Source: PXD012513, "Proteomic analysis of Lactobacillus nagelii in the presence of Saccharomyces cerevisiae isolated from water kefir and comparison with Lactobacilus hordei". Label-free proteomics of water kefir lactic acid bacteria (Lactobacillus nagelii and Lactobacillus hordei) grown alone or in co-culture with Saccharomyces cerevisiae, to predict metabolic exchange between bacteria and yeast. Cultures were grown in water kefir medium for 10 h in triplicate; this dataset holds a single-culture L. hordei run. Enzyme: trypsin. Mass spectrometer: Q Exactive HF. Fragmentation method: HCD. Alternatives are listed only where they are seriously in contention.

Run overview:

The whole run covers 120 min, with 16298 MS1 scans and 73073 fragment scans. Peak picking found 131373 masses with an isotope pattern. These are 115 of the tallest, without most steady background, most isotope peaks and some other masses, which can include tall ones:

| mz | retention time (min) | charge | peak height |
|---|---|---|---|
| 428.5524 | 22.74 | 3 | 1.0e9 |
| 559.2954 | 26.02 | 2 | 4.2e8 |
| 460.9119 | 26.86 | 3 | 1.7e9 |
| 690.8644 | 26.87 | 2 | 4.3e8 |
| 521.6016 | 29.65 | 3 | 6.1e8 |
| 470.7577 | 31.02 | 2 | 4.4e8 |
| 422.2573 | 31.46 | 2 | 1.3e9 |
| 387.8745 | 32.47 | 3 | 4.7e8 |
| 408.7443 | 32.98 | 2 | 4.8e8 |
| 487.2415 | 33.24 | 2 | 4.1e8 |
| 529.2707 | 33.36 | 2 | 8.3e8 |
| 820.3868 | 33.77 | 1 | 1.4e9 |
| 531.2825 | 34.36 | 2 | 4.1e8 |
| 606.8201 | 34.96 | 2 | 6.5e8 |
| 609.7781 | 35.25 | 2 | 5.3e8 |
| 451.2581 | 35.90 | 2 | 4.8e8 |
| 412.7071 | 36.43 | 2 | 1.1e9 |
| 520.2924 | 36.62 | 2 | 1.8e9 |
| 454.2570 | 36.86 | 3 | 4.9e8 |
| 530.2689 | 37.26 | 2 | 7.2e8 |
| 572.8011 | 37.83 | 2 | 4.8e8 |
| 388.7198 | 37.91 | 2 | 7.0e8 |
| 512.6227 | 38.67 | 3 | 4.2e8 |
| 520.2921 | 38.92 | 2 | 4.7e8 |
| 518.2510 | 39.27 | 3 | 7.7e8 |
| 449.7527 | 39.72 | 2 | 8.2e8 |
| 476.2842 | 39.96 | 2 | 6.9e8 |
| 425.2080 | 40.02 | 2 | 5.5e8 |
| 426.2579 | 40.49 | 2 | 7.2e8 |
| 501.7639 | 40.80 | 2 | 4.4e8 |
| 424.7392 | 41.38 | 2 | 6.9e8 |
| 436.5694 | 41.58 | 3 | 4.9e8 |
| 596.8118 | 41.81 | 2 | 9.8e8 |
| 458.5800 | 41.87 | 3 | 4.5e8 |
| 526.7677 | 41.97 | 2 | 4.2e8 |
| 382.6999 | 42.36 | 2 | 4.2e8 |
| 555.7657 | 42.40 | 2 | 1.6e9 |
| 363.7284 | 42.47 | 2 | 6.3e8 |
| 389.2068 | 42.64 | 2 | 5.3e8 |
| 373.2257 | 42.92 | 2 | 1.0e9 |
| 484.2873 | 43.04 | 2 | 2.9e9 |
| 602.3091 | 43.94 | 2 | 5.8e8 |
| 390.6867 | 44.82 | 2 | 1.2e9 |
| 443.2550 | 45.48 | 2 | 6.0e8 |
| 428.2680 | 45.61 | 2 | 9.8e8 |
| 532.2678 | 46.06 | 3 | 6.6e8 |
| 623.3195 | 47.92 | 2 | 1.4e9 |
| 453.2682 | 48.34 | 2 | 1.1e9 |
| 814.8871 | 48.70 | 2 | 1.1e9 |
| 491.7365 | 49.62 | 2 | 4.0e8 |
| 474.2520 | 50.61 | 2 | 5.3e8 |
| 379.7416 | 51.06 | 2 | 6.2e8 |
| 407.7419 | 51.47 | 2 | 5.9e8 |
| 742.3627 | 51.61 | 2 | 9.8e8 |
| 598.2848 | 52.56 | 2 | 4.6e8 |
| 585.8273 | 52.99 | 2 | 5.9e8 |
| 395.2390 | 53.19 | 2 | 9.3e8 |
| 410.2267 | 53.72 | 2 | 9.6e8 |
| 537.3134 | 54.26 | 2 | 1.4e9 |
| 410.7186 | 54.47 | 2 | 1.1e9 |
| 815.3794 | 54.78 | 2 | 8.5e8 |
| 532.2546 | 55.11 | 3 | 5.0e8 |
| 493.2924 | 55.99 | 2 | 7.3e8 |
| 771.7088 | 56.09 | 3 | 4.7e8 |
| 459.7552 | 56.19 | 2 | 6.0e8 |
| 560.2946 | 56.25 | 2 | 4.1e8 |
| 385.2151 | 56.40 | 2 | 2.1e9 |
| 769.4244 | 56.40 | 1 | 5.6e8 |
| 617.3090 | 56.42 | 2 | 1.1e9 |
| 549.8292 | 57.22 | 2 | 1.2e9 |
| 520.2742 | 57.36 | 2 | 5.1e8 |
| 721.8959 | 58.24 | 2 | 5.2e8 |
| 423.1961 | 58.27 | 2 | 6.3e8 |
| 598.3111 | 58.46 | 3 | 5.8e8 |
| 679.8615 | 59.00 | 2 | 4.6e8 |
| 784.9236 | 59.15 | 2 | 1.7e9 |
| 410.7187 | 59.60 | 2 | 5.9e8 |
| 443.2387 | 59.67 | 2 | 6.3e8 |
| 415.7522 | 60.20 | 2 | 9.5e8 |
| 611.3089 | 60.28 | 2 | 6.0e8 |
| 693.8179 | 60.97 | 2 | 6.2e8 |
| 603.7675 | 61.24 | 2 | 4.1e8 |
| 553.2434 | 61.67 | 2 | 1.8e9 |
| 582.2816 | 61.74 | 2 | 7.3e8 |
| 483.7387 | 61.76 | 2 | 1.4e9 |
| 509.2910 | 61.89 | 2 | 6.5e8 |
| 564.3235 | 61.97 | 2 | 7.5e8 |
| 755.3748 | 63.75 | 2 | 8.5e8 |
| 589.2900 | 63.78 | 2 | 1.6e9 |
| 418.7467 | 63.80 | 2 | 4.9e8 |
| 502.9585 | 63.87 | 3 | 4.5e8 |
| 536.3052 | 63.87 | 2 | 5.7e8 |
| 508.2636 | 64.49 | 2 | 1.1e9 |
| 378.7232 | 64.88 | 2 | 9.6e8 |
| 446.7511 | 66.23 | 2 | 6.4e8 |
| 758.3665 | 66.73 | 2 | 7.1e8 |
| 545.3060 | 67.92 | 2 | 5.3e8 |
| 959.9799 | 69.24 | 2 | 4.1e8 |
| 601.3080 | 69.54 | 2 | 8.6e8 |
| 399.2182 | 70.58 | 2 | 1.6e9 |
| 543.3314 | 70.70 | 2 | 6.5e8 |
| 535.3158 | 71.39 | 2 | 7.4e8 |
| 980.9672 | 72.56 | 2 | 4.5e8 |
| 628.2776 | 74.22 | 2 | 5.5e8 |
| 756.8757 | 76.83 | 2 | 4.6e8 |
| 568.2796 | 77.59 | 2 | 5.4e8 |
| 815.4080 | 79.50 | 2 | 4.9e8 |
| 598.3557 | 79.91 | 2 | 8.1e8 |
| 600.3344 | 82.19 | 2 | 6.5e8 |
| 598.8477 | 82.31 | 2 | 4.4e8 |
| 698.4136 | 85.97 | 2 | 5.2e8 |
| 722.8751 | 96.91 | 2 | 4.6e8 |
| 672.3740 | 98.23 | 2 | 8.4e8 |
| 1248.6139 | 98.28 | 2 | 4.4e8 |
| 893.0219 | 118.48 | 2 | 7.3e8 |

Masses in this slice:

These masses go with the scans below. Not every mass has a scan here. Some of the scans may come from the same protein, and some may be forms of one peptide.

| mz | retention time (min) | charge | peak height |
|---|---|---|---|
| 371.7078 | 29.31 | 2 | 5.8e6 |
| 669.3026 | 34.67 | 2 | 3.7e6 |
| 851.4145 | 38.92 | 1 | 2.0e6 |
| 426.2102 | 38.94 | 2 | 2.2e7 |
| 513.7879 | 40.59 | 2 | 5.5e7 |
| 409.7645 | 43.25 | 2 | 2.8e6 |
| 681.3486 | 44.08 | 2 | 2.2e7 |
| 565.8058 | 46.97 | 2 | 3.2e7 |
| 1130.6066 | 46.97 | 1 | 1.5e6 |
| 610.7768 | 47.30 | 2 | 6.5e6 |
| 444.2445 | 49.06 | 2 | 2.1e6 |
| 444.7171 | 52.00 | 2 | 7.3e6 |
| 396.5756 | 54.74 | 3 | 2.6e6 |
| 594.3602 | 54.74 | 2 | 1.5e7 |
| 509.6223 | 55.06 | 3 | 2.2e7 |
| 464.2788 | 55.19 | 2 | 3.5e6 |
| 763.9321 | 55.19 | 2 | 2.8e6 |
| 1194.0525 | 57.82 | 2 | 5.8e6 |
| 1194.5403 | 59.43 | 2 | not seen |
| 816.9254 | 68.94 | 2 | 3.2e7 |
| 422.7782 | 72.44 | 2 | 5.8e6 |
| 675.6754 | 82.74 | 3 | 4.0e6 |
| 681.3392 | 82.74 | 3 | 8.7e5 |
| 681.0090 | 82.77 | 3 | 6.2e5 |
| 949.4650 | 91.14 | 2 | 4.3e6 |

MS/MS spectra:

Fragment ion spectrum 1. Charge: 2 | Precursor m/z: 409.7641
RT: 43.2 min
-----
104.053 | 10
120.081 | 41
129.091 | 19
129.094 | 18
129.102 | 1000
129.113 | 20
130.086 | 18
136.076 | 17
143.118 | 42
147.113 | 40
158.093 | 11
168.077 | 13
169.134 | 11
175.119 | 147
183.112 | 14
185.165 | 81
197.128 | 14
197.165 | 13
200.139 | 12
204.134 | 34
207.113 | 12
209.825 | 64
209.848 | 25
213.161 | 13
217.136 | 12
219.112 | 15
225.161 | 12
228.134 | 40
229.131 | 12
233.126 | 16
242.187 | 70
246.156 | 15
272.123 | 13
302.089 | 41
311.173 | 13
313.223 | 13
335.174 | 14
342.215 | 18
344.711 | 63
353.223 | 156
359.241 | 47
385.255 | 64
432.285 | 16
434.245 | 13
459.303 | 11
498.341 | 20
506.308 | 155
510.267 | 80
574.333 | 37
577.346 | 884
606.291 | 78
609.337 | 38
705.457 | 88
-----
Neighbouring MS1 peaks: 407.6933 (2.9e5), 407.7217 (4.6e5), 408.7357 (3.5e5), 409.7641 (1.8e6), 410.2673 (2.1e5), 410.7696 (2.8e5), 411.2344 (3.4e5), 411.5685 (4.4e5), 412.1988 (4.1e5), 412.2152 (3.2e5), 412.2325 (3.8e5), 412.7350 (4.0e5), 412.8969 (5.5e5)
Explained peaks:
- 120.081: imm F
- 129.113: imm R
- 158.093: y1-NH3
- 175.119: y1
- 200.139: internal KA
- 219.112: internal AF
- 225.161: b2-NH3
- 229.131: y2-NH3
- 242.187: b2
- 246.156: y2
- 313.223: b3
- 342.215: y3-NH3
- 344.711: y6-NH3++
- 353.223: y6++
- 359.241: y3
- 506.308: y4
- 577.346: y5
Candidate sequences:
1. IKAFLAR [99%]
Protein: Flagellar M-ring protein (BSQ49_11015, A0A3S6QS35, Liquorilactobacillus hordei)

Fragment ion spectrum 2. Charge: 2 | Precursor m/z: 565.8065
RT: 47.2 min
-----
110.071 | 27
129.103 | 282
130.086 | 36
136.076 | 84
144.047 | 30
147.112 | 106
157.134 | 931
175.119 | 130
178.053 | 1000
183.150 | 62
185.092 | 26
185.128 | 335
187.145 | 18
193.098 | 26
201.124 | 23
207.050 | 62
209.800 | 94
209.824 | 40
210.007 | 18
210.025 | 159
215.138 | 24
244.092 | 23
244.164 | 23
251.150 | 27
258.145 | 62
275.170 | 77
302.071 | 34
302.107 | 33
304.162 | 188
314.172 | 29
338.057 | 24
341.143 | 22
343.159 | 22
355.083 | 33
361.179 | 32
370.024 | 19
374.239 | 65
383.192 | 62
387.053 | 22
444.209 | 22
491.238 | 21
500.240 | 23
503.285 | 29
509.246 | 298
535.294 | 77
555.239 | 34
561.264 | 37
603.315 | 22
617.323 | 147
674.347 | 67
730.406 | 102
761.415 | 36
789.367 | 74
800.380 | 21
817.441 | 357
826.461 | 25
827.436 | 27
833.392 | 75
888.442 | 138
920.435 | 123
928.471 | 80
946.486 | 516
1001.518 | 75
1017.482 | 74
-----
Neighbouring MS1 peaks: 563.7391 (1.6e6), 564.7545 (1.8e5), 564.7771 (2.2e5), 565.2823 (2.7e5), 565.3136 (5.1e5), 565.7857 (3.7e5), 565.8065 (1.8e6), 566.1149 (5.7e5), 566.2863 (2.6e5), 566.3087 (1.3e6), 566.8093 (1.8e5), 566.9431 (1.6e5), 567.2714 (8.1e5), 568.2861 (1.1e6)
Explained peaks:
- 129.103: y1-H2O
- 130.086: y1-NH3
- 147.112: y1
- 157.134: a2
- 185.128: b2
- 201.124: internal SL
- 244.092: internal NE
- 258.145: y2-NH3
- 275.170: y2
- 314.172: b3
- 343.159: internal NEV
- 374.239: y3
- 383.192: b4-H2O
- 444.209: internal ESLN
- 503.285: y4
- 617.323: y5
- 730.406: y6
- 817.441: y7
- 928.471: y8-H2O
- 946.486: y8
Candidate sequences:
1. AIESLNEVQK [99%]
Protein: Flagellar M-ring protein (BSQ49_11015, A0A3S6QS35, Liquorilactobacillus hordei)

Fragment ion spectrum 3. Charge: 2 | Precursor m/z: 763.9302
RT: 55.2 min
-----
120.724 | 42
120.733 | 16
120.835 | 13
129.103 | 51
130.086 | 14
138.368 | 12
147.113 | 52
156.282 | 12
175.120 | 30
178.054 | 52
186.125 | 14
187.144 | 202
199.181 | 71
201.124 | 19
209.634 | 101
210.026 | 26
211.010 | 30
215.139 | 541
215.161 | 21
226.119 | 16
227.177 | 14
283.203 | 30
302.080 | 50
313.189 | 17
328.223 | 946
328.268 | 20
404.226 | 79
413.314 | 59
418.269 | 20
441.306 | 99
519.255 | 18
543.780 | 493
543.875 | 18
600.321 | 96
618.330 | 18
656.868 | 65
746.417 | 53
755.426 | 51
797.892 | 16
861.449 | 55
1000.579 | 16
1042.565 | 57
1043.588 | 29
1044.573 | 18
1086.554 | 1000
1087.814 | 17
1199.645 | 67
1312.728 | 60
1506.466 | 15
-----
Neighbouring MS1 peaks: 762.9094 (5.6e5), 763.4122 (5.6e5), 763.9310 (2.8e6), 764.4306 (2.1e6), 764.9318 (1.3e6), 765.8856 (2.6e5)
Explained peaks:
- 175.120: y1
- 187.144: a2
- 199.181: internal IL-CO
- 215.139: b2
- 226.119: internal PQ
- 227.177: internal IL
- 328.223: b3
- 404.226: y3
- 413.314: a4
- 441.306: b4
- 519.255: y4
- 543.780: y9++
- 600.321: y10++
- 618.330: y5
- 656.868: y11++
- 746.417: y6
- 755.426: precursor-NH3++
- 861.449: y7
- 1086.554: y9
- 1199.645: y10
- 1312.728: y11
Candidate sequences:
1. TILIPQDKVDQTR [99%]
Protein: Flagellar M-ring protein (BSQ49_11015, A0A3S6QS35, Liquorilactobacillus hordei)

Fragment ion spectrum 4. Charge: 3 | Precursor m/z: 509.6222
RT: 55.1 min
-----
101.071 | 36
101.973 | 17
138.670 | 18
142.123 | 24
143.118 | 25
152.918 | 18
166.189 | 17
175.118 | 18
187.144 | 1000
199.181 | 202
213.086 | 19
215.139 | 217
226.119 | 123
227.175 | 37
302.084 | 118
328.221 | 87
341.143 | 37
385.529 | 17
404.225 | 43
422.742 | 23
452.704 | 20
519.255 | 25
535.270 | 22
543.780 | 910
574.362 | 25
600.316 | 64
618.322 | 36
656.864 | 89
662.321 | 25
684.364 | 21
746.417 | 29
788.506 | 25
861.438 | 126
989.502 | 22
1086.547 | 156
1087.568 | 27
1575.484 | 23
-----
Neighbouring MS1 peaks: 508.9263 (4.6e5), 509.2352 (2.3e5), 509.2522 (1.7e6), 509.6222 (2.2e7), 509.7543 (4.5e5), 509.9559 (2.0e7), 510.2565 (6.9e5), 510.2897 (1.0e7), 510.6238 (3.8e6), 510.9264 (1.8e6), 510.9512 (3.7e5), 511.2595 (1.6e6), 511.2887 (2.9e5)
The same neutral mass as scan 3, in a different charge state and at about the same time. Shared peaks include that scan's y4, y5, y6, y7, y9, y9++, y10++ and y11++.
Explained peaks:
- 101.071: imm Q
- 175.118: y1
- 187.144: a2
- 199.181: internal IL-CO
- 215.139: b2
- 226.119: internal PQ
- 227.175: internal IL
- 328.221: b3
- 341.143: internal PQD
- 404.225: y3
- 519.255: y4
- 535.270: y9-NH3++
- 543.780: y9++
- 600.316: y10++
- 618.322: y5
- 656.864: y11++
- 746.417: y6
- 861.438: y7
- 989.502: y8
- 1086.547: y9
Candidate sequences:
1. TILIPQDKVDQTR [99%]
Protein: Flagellar M-ring protein (BSQ49_11015, A0A3S6QS35, Liquorilactobacillus hordei)

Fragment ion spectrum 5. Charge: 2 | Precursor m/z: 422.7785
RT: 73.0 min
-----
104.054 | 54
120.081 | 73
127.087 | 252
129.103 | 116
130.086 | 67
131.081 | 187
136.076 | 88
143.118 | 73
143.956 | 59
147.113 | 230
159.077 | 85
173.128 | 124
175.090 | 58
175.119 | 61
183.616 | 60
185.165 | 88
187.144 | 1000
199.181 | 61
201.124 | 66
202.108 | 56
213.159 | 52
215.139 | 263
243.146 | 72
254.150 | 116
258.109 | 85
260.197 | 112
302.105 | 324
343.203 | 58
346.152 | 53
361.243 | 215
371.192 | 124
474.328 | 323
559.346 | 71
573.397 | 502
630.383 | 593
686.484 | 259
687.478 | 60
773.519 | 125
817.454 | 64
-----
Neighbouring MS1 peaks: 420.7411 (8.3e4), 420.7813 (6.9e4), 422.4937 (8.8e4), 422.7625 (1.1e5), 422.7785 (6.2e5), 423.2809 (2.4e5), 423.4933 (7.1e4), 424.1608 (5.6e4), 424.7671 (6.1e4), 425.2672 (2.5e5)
Explained peaks:
- 129.103: y1-H2O
- 130.086: y1-NH3
- 131.081: a2
- 147.113: y1
- 159.077: b2
- 254.150: b3-H2O
- 260.197: y2
- 361.243: y3
- 474.328: y4
- 573.397: y5
- 686.484: y6
- 773.519: y7
Candidate sequences:
1. ASIVLTLK [99%]
Protein: Flagellar M-ring protein (BSQ49_11015, A0A3S6QS35, Liquorilactobacillus hordei)

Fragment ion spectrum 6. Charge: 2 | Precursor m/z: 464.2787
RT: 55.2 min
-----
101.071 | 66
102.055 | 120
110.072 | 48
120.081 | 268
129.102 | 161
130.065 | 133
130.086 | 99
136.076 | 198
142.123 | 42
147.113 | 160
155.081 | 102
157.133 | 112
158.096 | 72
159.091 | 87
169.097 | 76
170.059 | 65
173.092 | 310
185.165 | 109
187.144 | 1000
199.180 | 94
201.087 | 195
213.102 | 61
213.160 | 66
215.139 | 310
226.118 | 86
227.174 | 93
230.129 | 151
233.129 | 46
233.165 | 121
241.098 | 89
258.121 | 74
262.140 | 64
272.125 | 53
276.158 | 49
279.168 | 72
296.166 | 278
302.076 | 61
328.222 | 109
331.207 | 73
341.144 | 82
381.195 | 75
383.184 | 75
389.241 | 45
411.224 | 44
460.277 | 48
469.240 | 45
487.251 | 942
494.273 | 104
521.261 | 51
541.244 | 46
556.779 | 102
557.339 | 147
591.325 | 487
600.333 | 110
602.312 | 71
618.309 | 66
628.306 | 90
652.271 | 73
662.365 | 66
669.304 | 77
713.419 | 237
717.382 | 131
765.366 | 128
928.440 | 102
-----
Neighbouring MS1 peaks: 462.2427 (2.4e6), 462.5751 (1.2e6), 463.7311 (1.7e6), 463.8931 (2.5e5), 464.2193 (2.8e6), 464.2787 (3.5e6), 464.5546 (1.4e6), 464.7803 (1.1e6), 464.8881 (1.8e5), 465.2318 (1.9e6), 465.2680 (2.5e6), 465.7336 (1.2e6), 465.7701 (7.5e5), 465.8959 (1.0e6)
Relative to scan 4, the neutral mass is about 599.30 Da lighter. Shared peaks include that scan's b2 and b3. Shifted by that mass: that scan's y6 to 147.113 (y1 here), y7 to 262.140 (y2 here), y9 to 487.251 (y4 here).
Explained peaks:
- 101.071: imm Q
- 129.102: y1-H2O
- 130.086: y1-NH3
- 147.113: y1
- 187.144: a2
- 215.139: b2
- 262.140: y2
- 328.222: b3
- 341.144: internal PQD
- 469.240: y4-H2O
- 487.251: y4
- 600.333: y5
- 713.419: y6
Candidate sequences:
1. TILIPQDK [99%]
Protein: Flagellar M-ring protein (BSQ49_11015, A0A3S6QS35, Liquorilactobacillus hordei)

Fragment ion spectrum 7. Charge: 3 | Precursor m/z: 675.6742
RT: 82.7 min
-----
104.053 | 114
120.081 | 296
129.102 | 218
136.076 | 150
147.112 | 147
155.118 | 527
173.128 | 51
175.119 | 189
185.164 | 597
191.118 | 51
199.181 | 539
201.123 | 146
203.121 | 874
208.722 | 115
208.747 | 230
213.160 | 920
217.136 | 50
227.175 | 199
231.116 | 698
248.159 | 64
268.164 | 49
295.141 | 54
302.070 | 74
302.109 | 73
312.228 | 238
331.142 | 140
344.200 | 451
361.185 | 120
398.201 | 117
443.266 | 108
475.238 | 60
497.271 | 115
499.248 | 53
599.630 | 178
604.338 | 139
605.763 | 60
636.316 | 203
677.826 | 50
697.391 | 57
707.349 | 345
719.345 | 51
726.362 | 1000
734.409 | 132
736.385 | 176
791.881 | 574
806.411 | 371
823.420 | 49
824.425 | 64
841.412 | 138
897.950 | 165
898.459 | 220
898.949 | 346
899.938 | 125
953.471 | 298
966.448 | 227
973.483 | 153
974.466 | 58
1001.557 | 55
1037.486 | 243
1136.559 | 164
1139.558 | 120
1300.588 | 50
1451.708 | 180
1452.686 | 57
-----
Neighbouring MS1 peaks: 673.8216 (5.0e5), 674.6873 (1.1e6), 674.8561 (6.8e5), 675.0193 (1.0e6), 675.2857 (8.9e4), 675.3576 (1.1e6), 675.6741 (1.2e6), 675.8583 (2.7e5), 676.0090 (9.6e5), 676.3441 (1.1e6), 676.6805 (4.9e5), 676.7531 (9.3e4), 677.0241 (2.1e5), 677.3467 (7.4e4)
Explained peaks:
- 104.053: imm M
- 120.081: imm F
- 129.102: y1-H2O
- 147.112: y1
- 185.164: internal LV-CO
- 203.121: a2
- 213.160: internal LV
- 231.116: b2
- 344.200: b3
- 443.266: b4
- 475.238: internal MLVM
- 499.248: internal PSQSV
- 604.338: y6
- 677.826: y13++
- 726.362: y14++
- 791.881: y15++
- 806.411: y8
- 841.412: y16++
- 897.950: y17++
- 898.459: y17++ 13C
- 953.471: y9
- 973.483: b9
- 1139.558: y11
- 1451.708: y14
Candidate sequences:
1. VMLVMPSQSVFSDSGNAKK [99%]
Protein: Flagellar M-ring protein (BSQ49_11015, A0A3S6QS35, Liquorilactobacillus hordei)

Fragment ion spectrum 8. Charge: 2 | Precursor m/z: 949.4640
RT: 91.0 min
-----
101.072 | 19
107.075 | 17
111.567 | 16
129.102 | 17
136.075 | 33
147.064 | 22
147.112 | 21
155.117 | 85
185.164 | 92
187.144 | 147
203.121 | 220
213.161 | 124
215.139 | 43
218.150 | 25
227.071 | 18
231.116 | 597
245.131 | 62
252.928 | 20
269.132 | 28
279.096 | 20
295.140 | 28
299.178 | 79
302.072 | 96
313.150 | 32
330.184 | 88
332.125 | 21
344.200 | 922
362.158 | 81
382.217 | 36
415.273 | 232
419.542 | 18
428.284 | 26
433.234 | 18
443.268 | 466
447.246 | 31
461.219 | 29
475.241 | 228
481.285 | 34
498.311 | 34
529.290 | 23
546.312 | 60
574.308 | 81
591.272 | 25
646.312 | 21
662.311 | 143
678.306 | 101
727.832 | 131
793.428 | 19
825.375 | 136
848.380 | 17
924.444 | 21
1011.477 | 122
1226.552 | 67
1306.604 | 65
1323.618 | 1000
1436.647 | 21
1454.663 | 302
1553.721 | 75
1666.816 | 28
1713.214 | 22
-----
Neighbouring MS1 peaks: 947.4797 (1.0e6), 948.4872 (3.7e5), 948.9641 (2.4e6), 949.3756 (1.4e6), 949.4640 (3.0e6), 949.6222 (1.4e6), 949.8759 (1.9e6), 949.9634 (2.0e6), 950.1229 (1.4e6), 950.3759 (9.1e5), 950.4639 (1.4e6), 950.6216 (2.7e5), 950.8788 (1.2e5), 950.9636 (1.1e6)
Explained peaks:
- 101.072: imm Q
- 129.102: y1-H2O
- 147.112: y1
- 185.164: internal LV-CO
- 203.121: a2
- 213.161: internal LV
- 218.150: y2
- 231.116: b2
- 245.131: internal ML
- 295.140: internal PSQ-H2O
- 313.150: internal PSQ
- 344.200: b3
- 415.273: a4
- 443.268: b4
- 475.241: internal MLVM
- 546.312: a5
- 574.308: b5
- 591.272: y6
- 662.311: y13++
- 678.306: y7
- 727.832: y14++
- 825.375: y8
- 924.444: y9
- 1011.477: y10
- 1226.552: y12
- 1306.604: y13-NH3
- 1323.618: y13
- 1436.647: y14-H2O
- 1454.663: y14
- 1553.721: y15
- 1666.816: y16
Candidate sequences:
1. VMLVMPSQSVFSDSGNAK isolated at M+1 [99%]
Protein: Flagellar M-ring protein (BSQ49_11015, A0A3S6QS35, Liquorilactobacillus hordei)

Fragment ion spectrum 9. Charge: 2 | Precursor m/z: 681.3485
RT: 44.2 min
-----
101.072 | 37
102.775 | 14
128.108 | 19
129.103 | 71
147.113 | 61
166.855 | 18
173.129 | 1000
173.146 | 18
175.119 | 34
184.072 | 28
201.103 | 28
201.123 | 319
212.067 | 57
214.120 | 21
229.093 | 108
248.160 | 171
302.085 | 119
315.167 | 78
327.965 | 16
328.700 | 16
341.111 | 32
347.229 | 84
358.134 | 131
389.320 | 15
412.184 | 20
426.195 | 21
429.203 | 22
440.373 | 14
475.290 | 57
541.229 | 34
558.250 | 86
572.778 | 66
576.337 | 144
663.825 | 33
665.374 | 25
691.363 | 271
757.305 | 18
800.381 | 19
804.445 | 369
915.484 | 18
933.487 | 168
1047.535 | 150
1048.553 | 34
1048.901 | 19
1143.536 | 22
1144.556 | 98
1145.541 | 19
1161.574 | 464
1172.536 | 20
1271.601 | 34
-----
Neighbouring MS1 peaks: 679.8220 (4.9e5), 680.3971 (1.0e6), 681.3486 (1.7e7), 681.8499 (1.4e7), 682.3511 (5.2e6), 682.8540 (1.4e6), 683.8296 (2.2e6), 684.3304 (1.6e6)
Explained peaks:
- 101.072: imm Q
- 129.103: y1-H2O
- 147.113: y1
- 173.129: a2
- 201.123: b2
- 214.120: internal VN
- 229.093: internal NN
- 248.160: y2
- 315.167: b3
- 347.229: y3
- 358.134: internal NNE
- 412.184: b4-NH3
- 429.203: b4
- 475.290: y4
- 541.229: b5-NH3
- 558.250: b5
- 572.778: y10-NH3++
- 576.337: y5
- 691.363: y6
- 804.445: y7
- 915.484: y8-H2O
- 933.487: y8
- 1047.535: y9
- 1144.556: y10-NH3
- 1161.574: y10
Candidate sequences:
1. TVNNELDTQVTK [99%]
Protein: Flagellar M-ring protein (BSQ49_11015, A0A3S6QS35, Liquorilactobacillus hordei)

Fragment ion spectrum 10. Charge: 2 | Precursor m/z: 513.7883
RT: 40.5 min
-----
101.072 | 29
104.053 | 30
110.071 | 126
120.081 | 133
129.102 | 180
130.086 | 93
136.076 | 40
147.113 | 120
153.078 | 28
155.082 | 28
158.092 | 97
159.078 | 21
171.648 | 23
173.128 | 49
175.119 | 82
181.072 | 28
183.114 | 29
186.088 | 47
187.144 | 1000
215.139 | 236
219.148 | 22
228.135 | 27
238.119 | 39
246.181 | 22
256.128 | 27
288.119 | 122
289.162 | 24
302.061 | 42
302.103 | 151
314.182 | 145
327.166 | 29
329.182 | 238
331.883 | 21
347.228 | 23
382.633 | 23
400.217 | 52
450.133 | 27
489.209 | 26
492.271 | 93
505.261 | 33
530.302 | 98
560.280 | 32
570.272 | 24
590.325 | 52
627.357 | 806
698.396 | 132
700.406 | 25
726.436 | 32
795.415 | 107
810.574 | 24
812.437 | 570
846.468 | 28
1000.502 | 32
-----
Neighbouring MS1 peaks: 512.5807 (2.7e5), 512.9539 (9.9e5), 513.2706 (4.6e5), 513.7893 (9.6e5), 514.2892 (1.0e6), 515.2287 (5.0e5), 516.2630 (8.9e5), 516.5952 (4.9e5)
Explained peaks:
- 155.082: internal PG
- 158.092: y1-NH3
- 175.119: y1
- 186.088: internal NA
- 187.144: a2
- 215.139: b2
- 228.135: internal IN
- 289.162: y2
- 314.182: y6++
- 329.182: b3
- 400.217: b4
- 530.302: y5
- 627.357: y6
- 698.396: y7
- 795.415: y8-NH3
- 812.437: y8
Candidate sequences:
1. TINAPGAINR [99%]
Protein: Flagellar M-ring protein (BSQ49_11015, A0A3S6QS35, Liquorilactobacillus hordei)

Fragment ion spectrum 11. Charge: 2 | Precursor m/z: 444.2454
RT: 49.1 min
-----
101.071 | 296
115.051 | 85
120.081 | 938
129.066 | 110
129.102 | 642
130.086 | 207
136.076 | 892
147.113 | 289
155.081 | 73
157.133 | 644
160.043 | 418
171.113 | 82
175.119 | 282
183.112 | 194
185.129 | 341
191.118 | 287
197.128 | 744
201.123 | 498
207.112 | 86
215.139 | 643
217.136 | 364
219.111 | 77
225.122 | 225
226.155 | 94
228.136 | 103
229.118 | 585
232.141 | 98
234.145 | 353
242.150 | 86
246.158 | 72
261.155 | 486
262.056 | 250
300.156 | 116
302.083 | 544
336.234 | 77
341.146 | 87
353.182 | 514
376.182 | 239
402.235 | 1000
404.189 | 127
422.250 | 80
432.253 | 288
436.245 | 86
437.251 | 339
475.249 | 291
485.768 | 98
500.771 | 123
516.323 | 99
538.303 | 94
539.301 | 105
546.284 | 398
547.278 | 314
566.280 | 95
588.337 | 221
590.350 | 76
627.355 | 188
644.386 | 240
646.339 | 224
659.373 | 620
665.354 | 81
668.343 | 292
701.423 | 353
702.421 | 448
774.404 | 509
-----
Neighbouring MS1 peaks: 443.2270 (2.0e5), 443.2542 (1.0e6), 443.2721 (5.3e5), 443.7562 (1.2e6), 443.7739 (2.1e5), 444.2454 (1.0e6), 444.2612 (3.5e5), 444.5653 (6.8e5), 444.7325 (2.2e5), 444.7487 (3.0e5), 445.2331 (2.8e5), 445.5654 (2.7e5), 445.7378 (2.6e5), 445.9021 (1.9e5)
Explained peaks:
- 129.102: y1-H2O
- 130.086: y1-NH3
- 147.113: y1
- 201.123: a2
- 229.118: b2
- 261.155: y2
- 300.156: internal DLA
- 376.182: y3
- 475.249: y4
- 546.284: y5
- 659.373: y6
- 774.404: y7
Candidate sequences:
1. IDLAVDNK [99%]
Protein: Flagellar M-ring protein (BSQ49_11015, A0A3S6QS35, Liquorilactobacillus hordei)

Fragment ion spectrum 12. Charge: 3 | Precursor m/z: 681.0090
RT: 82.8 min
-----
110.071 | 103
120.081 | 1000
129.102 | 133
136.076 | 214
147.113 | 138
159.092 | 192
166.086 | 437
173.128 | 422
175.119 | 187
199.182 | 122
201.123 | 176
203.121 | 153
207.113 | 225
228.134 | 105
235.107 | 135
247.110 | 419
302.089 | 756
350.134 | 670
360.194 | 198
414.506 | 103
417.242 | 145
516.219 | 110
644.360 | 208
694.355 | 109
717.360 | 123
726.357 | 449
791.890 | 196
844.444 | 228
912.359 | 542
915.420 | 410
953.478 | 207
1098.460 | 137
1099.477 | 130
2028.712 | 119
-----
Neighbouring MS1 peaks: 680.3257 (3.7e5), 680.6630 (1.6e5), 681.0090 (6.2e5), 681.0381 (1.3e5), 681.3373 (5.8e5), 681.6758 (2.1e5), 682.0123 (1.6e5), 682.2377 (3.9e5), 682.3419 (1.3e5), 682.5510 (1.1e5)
Compared with scan 7, the neutral mass is about 16.00 Da heavier. Recurring here: that scan's y1, y9, y14++ and y15++. Shifted by that mass: that scan's b3 to 360.194.
Explained peaks:
- 120.081: imm F
- 129.102: y1-H2O
- 147.113: y1
- 247.110: b2
- 350.134: internal FSD
- 360.194: b3
- 717.360: y14-H2O++
- 726.357: y14++
- 791.890: y15++
- 953.478: y9
Candidate sequences:
1. VM[Oxidation]LVMPSQSVFSDSGNAKK [90%]
Protein: Flagellar M-ring protein (BSQ49_11015, A0A3S6QS35, Liquorilactobacillus hordei)

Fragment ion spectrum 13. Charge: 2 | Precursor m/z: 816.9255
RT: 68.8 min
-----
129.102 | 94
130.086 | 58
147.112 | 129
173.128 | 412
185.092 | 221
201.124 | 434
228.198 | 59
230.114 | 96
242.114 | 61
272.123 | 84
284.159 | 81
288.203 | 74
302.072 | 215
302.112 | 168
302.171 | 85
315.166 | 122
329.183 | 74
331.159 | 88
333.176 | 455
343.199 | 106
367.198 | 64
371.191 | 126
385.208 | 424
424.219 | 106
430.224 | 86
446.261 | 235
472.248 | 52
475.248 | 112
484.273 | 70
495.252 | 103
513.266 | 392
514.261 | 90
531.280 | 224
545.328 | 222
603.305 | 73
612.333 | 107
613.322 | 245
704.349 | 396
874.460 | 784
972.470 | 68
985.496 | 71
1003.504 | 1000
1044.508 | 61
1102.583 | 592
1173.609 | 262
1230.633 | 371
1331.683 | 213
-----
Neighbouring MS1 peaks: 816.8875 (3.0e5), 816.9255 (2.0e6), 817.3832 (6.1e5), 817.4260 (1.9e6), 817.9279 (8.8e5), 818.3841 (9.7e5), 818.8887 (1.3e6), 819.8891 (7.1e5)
Explained peaks:
- 129.102: y1-H2O
- 130.086: y1-NH3
- 147.112: y1
- 173.128: a2
- 201.124: b2
- 230.114: internal TQ
- 284.159: b3-H2O
- 302.171: b3
- 329.183: internal TGAV
- 331.159: internal TTGA
- 343.199: y3-NH3
- 385.208: b4-H2O
- 475.248: y4
- 513.266: b6-H2O
- 531.280: b6
- 603.305: y5
- 612.333: b7-H2O
- 704.349: y6
- 874.460: y8
- 985.496: y9-H2O
- 1003.504: y9
- 1102.583: y10
- 1173.609: y11
- 1230.633: y12
- 1331.683: y13
Candidate sequences:
1. SLTTGAVEGLTQDNVK [99%]
Protein: Flagellar M-ring protein (BSQ49_11015, A0A3S6QS35, Liquorilactobacillus hordei)

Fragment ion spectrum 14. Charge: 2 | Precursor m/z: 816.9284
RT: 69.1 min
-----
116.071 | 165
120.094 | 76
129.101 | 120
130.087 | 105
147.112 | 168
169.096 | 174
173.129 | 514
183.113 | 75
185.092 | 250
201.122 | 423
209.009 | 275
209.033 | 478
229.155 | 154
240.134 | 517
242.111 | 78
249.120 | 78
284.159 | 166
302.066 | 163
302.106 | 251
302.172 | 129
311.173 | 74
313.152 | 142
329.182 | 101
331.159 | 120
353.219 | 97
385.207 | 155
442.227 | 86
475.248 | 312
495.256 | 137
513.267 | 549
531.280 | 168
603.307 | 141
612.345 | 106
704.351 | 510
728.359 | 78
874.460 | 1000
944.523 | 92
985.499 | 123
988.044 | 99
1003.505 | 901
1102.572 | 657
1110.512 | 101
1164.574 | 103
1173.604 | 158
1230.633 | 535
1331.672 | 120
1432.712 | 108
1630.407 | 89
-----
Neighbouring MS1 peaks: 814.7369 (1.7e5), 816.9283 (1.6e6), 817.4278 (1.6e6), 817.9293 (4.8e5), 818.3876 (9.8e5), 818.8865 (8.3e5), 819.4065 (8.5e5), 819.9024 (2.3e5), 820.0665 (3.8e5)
The same precursor as scan 13 and at about the same time. Shared peaks include that scan's y5, y6, y8, y9, y10, y11, y12 and y13.
Explained peaks:
- 129.101: y1-H2O
- 130.087: y1-NH3
- 147.112: y1
- 173.129: a2
- 183.113: b2-H2O
- 201.122: b2
- 229.155: y2-NH3
- 284.159: b3-H2O
- 302.172: b3
- 329.182: internal TGAV
- 331.159: internal TTGA
- 385.207: b4-H2O
- 442.227: b5-H2O
- 475.248: y4
- 513.267: b6-H2O
- 531.280: b6
- 603.307: y5
- 704.351: y6
- 874.460: y8
- 985.499: y9-H2O
- 1003.505: y9
- 1102.572: y10
- 1173.604: y11
- 1230.633: y12
- 1331.672: y13
- 1432.712: y14
Candidate sequences:
1. SLTTGAVEGLTQDNVK [99%]
Protein: Flagellar M-ring protein (BSQ49_11015, A0A3S6QS35, Liquorilactobacillus hordei)

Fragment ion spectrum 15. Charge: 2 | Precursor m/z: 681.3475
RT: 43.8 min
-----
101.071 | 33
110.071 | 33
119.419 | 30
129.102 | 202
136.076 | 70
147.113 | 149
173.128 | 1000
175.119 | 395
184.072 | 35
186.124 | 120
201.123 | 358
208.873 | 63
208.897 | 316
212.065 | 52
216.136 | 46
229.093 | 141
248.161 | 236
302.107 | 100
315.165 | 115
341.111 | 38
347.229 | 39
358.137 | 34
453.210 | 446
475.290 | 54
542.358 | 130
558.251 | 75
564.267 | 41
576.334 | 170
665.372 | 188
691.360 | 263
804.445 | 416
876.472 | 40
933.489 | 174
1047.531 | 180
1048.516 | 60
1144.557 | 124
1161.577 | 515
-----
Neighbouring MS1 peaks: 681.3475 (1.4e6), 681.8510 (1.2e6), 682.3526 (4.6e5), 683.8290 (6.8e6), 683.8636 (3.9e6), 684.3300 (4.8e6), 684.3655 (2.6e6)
The same precursor as scan 9 and at about the same time. The peaks in common include scan 9's y3, y4, y5, y6, y7, y8, y9 and y10.
Explained peaks:
- 101.071: imm Q
- 129.102: y1-H2O
- 147.113: y1
- 173.128: a2
- 201.123: b2
- 229.093: internal NN
- 248.161: y2
- 315.165: b3
- 347.229: y3
- 358.137: internal NNE
- 475.290: y4
- 558.251: b5
- 576.334: y5
- 691.360: y6
- 804.445: y7
- 933.489: y8
- 1047.531: y9
- 1144.557: y10-NH3
- 1161.577: y10
Candidate sequences:
1. TVNNELDTQVTK [99%]
Protein: Flagellar M-ring protein (BSQ49_11015, A0A3S6QS35, Liquorilactobacillus hordei)

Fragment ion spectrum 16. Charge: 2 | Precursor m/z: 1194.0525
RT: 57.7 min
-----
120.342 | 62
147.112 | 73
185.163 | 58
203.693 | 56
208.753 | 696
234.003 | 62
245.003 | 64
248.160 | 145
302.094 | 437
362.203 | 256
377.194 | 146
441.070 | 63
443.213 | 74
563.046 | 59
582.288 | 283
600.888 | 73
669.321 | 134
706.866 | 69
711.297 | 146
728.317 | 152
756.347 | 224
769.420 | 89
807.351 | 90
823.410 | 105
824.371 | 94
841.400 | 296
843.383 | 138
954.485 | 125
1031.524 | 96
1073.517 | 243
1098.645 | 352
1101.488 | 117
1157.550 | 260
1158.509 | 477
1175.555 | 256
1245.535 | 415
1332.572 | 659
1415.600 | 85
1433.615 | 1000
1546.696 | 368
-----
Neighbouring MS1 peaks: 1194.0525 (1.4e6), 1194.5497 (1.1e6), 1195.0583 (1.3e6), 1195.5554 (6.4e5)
Explained peaks:
- 147.112: y1
- 185.163: a2
- 248.160: y2
- 362.203: y3
- 443.213: b4
- 582.288: y5
- 669.321: y6
- 711.297: b7-NH3
- 728.317: b7
- 756.347: y7
- 824.371: b8-NH3
- 841.400: b8
- 843.383: y8
- 954.485: b9
- 1101.488: y11
- 1158.509: y12
- 1245.535: y13
- 1332.572: y14
- 1415.600: y15-H2O
- 1433.615: y15
- 1546.696: y16
Candidate sequences:
1. IVDDNGNLLTSSGGSNSSSGYNTK [99%]
Protein: Flagellar M-ring protein (BSQ49_11015, A0A3S6QS35, Liquorilactobacillus hordei)

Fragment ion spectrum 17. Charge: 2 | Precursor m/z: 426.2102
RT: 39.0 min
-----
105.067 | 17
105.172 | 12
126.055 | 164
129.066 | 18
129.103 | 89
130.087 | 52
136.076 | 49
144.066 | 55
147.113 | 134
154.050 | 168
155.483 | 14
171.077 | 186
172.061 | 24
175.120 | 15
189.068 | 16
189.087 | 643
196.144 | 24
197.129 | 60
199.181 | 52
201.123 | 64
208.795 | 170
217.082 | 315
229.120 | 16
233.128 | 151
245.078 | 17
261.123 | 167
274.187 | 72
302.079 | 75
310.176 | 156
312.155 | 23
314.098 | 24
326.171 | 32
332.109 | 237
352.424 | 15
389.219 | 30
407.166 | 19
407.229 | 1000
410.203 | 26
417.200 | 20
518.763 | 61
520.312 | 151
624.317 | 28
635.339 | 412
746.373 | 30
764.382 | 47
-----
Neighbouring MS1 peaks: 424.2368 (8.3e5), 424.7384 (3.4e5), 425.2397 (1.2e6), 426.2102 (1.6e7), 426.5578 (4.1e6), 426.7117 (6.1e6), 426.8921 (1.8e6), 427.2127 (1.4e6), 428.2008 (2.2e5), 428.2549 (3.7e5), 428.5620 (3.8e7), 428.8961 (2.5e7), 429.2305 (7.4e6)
Explained peaks:
- 129.103: y1-H2O
- 130.087: y1-NH3
- 136.076: imm Y
- 147.113: y1
- 189.087: a2
- 201.123: internal DI-CO
- 217.082: b2
- 229.120: internal DI
- 233.128: internal PY-CO
- 245.078: internal ED
- 261.123: internal PY
- 310.176: y2
- 314.098: b3-H2O
- 326.171: internal DIP
- 332.109: b3
- 389.219: y3-H2O
- 407.229: y3
- 520.312: y4
- 635.339: y5
- 746.373: y6-H2O
- 764.382: y6
Candidate sequences:
1. SEDIPYK [99%]
Protein: Flagellar M-ring protein (BSQ49_11015, A0A3S6QS35, Liquorilactobacillus hordei)

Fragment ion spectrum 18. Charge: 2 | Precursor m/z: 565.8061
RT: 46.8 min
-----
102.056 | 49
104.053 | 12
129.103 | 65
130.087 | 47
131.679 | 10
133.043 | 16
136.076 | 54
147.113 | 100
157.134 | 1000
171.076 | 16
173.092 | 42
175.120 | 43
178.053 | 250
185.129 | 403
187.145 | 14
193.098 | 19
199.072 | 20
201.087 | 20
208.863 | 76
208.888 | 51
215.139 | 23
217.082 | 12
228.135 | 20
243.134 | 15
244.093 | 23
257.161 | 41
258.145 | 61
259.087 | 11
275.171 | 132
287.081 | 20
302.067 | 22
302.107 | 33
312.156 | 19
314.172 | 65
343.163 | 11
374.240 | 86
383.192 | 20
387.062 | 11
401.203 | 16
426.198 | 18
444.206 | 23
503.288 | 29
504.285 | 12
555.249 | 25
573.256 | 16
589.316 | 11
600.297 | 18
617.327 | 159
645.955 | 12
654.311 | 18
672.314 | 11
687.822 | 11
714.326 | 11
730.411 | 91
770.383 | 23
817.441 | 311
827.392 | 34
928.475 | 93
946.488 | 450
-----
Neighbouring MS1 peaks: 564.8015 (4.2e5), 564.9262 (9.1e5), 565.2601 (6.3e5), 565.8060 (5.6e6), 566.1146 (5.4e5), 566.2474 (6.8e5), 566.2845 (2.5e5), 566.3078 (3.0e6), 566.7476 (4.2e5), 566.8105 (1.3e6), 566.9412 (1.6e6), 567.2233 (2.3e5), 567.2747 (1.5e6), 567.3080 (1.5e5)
Same precursor as scan 2 and at about the same time. The peaks in common include scan 2's y1, y2, y3, y4, y5, y6, y7 and y8.
Explained peaks:
- 102.056: imm E
- 129.103: y1-H2O
- 130.087: y1-NH3
- 147.113: y1
- 157.134: a2
- 185.129: b2
- 199.072: internal ES-H2O
- 215.139: internal IE-CO
- 217.082: internal ES
- 228.135: internal LN
- 243.134: internal IE
- 244.093: internal NE
- 257.161: y2-H2O
- 258.145: y2-NH3
- 275.171: y2
- 314.172: b3
- 343.163: internal NEV
- 374.240: y3
- 383.192: b4-H2O
- 401.203: b4
- 444.206: internal ESLN
- 503.288: y4
- 600.297: y5-NH3
- 617.327: y5
- 730.411: y6
- 817.441: y7
- 928.475: y8-H2O
- 946.488: y8
Candidate sequences:
1. AIESLNEVQK [99%]
Protein: Flagellar M-ring protein (BSQ49_11015, A0A3S6QS35, Liquorilactobacillus hordei)

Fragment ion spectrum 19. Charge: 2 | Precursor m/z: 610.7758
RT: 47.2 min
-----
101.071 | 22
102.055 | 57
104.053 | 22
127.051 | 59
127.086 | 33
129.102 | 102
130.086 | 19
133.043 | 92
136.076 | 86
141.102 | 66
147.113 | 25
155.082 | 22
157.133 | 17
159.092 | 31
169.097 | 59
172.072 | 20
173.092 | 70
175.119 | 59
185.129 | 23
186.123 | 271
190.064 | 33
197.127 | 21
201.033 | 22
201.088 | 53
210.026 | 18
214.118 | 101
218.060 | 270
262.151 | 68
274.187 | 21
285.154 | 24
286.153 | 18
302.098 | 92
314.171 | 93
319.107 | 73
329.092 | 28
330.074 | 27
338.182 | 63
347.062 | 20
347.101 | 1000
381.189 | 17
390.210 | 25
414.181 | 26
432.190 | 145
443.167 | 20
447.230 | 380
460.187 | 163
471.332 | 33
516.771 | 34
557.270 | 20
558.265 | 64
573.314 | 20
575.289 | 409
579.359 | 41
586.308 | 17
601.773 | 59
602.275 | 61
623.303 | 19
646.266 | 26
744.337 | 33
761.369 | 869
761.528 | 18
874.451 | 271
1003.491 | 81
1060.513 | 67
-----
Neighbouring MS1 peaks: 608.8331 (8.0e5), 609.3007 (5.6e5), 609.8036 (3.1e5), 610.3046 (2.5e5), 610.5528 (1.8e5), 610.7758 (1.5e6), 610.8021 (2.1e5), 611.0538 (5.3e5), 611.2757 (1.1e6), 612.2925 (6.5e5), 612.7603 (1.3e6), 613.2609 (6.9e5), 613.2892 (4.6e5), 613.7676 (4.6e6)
Explained peaks:
- 101.071: imm Q
- 102.055: imm E
- 133.043: a1
- 159.092: imm W
- 175.119: y1
- 190.064: a2
- 218.060: b2
- 262.151: y2
- 319.107: a3
- 329.092: b3-H2O
- 347.101: b3
- 381.189: y6++
- 390.210: y3
- 432.190: a4
- 447.230: y4
- 460.187: b4
- 557.270: internal EIWQ
- 558.265: y5-NH3
- 575.289: y5
- 601.773: precursor-H2O++
- 602.275: precursor-H2O++ 13C
- 646.266: b5
- 744.337: y6-NH3
- 761.369: y6
- 874.451: y7
- 1003.491: y8
- 1060.513: y9
Candidate sequences:
1. C[Carbamidomethyl]GEIWQGQSR [99%]
Protein: Flagellar M-ring protein (BSQ49_11015, A0A3S6QS35, Liquorilactobacillus hordei)

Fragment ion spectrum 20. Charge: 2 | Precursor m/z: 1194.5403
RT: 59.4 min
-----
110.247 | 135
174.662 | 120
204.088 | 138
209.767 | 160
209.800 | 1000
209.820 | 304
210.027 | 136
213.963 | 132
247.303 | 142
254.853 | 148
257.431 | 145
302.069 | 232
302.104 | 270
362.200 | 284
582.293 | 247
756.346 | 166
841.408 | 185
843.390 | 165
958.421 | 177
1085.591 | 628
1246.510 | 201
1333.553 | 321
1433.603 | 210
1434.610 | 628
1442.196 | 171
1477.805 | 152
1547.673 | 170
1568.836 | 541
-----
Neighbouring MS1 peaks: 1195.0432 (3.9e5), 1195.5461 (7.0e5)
Compared with scan 16, the neutral mass is about 0.98 Da heavier. The peaks in common include scan 16's b8, y3, y5, y7 and y8. Moved by the same mass: scan 16's y13 to 1246.510, y14 to 1333.553, y15 to 1434.610, y16 to 1547.673.
Explained peaks:
- 362.200: y3
- 582.293: y5
- 756.346: y7
- 841.408: b8
- 843.390: y8
- 958.421: y9
- 1246.510: y13
- 1333.553: y14
- 1434.610: y15
- 1547.673: y16
Candidate sequences:
1. IVDDNGNLLTSSGGSN[Deamidated]SSSGYNTK [85%]
2. other [15%]
Protein: Flagellar M-ring protein (BSQ49_11015, A0A3S6QS35, Liquorilactobacillus hordei)

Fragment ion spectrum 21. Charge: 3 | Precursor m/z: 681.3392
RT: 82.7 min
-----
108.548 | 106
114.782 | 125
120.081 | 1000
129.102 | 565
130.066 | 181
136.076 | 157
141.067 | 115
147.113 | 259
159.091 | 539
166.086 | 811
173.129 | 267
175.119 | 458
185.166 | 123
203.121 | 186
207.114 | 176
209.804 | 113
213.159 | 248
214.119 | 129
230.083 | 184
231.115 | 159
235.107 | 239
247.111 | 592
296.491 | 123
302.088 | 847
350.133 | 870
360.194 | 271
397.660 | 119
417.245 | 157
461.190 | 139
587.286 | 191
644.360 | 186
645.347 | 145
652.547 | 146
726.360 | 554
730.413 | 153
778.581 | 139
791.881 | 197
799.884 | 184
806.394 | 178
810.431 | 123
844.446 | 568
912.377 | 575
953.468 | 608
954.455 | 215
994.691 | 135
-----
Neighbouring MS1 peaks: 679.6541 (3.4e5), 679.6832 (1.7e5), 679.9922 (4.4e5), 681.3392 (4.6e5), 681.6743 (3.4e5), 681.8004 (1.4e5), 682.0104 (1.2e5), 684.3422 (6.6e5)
Explained peaks:
- 120.081: imm F
- 129.102: y1-H2O
- 147.113: y1
- 247.111: b2
- 350.133: internal FSD
- 360.194: b3
- 726.360: y14++
- 791.881: y15++
- 806.394: y8
- 953.468: y9
Candidate sequences:
1. VM[Oxidation]LVMPSQSVFSDSGNAKK isolated at M+1 [90%]
Protein: Flagellar M-ring protein (BSQ49_11015, A0A3S6QS35, Liquorilactobacillus hordei)

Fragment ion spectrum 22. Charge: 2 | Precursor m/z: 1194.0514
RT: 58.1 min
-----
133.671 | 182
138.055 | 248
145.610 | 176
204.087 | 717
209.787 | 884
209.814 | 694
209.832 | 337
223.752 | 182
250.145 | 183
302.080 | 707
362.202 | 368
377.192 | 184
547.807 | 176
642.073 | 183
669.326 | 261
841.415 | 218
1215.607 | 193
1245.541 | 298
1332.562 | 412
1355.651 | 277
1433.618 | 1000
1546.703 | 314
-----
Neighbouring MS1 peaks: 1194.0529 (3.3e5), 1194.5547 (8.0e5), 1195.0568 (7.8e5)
The same precursor as scan 16 and at about the same time. Recurring here: that scan's b8, y3, y6, y13, y14, y15 and y16.
Explained peaks:
- 362.202: y3
- 669.326: y6
- 841.415: b8
- 1245.541: y13
- 1332.562: y14
- 1433.618: y15
- 1546.703: y16
Candidate sequences:
1. IVDDNGNLLTSSGGSNSSSGYNTK [90%]
Protein: Flagellar M-ring protein (BSQ49_11015, A0A3S6QS35, Liquorilactobacillus hordei)

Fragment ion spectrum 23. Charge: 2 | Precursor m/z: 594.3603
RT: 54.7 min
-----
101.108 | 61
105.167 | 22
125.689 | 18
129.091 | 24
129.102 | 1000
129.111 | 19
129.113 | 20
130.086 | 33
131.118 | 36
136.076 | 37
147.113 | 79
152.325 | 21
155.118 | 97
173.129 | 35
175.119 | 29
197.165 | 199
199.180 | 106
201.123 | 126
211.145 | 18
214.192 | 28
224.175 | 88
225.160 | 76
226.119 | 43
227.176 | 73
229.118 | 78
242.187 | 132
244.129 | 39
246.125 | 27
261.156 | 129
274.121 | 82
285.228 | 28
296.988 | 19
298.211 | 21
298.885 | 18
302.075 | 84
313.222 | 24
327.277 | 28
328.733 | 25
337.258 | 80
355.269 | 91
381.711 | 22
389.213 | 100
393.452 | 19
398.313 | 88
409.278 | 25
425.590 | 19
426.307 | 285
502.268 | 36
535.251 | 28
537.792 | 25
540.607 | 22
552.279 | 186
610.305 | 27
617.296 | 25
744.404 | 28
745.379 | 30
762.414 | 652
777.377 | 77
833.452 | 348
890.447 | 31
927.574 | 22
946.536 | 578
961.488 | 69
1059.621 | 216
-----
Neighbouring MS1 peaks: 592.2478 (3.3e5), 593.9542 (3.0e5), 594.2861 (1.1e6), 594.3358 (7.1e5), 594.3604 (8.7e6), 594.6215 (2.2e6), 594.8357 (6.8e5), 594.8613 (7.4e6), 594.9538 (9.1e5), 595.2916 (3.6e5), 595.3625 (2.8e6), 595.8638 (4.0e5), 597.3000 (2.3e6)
Explained peaks:
- 101.108: a1
- 129.102: y1-H2O
- 130.086: y1-NH3
- 136.076: imm Y
- 147.113: y1
- 199.180: internal LL-CO
- 211.145: internal PI
- 214.192: a2
- 224.175: b2-H2O
- 225.160: b2-NH3
- 227.176: internal LL
- 242.187: b2
- 244.129: y2-NH3
- 261.156: y2
- 298.211: internal LLA
- 327.277: a3
- 337.258: b3-H2O
- 355.269: b3
- 381.711: y7++
- 389.213: y4
- 398.313: a4
- 409.278: b4-NH3
- 426.307: b4
- 502.268: internal PIYGA
- 535.251: y5-NH3
- 552.279: y5
- 762.414: y7
- 833.452: y8
- 927.574: b9
- 946.536: y9
- 1059.621: y10
Candidate sequences:
1. KLLAPIYGANK [99%]
Protein: Flagellar M-ring protein (BSQ49_11015, A0A3S6QS35, Liquorilactobacillus hordei)

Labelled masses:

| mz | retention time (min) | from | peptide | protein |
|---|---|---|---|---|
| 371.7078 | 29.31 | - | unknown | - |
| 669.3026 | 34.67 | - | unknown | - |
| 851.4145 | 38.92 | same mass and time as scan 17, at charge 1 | SEDIPYK | Flagellar M-ring protein (A0A3S6QS35) |
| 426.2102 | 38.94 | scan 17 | SEDIPYK | Flagellar M-ring protein (A0A3S6QS35) |
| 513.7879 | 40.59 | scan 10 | TINAPGAINR | Flagellar M-ring protein (A0A3S6QS35) |
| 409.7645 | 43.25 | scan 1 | IKAFLAR | Flagellar M-ring protein (A0A3S6QS35) |
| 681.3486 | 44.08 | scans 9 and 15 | TVNNELDTQVTK | Flagellar M-ring protein (A0A3S6QS35) |
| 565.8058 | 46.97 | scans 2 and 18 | AIESLNEVQK | Flagellar M-ring protein (A0A3S6QS35) |
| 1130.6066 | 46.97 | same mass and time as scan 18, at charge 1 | AIESLNEVQK | Flagellar M-ring protein (A0A3S6QS35) |
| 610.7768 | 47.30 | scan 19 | C[Carbamidomethyl]GEIWQGQSR | Flagellar M-ring protein (A0A3S6QS35) |
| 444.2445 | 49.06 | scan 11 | IDLAVDNK | Flagellar M-ring protein (A0A3S6QS35) |
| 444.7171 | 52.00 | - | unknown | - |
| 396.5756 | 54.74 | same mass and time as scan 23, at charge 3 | KLLAPIYGANK | Flagellar M-ring protein (A0A3S6QS35) |
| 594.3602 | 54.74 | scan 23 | KLLAPIYGANK | Flagellar M-ring protein (A0A3S6QS35) |
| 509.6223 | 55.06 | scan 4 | TILIPQDKVDQTR | Flagellar M-ring protein (A0A3S6QS35) |
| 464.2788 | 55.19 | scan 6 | TILIPQDK | Flagellar M-ring protein (A0A3S6QS35) |
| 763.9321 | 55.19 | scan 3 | TILIPQDKVDQTR | Flagellar M-ring protein (A0A3S6QS35) |
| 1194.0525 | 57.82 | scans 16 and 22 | IVDDNGNLLTSSGGSNSSSGYNTK | Flagellar M-ring protein (A0A3S6QS35) |
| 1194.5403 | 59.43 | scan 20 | IVDDNGNLLTSSGGSN[Deamidated]SSSGYNTK | Flagellar M-ring protein (A0A3S6QS35) |
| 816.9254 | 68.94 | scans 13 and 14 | SLTTGAVEGLTQDNVK | Flagellar M-ring protein (A0A3S6QS35) |
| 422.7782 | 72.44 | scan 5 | ASIVLTLK | Flagellar M-ring protein (A0A3S6QS35) |
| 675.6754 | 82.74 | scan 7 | VMLVMPSQSVFSDSGNAKK | Flagellar M-ring protein (A0A3S6QS35) |
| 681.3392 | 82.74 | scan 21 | VM[Oxidation]LVMPSQSVFSDSGNAKK isolated at M+1 | Flagellar M-ring protein (A0A3S6QS35) |
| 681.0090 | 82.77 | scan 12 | VM[Oxidation]LVMPSQSVFSDSGNAKK | Flagellar M-ring protein (A0A3S6QS35) |
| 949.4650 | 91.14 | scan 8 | VMLVMPSQSVFSDSGNAK isolated at M+1 | Flagellar M-ring protein (A0A3S6QS35) |

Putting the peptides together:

- Scans 1, 2, 3, 4, 5, 6, 7, 8, 9, 10, 11, 12, 13, 14, 15, 16, 17, 18, 19, 20, 21, 22 and 23: 15 peptides of Flagellar M-ring protein (BSQ49_11015, A0A3S6QS35, Liquorilactobacillus hordei). These scans cover residues 4-20, 70-76, 83-103, 141-150, 153-171, 174-181, 195-234, 252-262 and 328-349 of its 514 residues.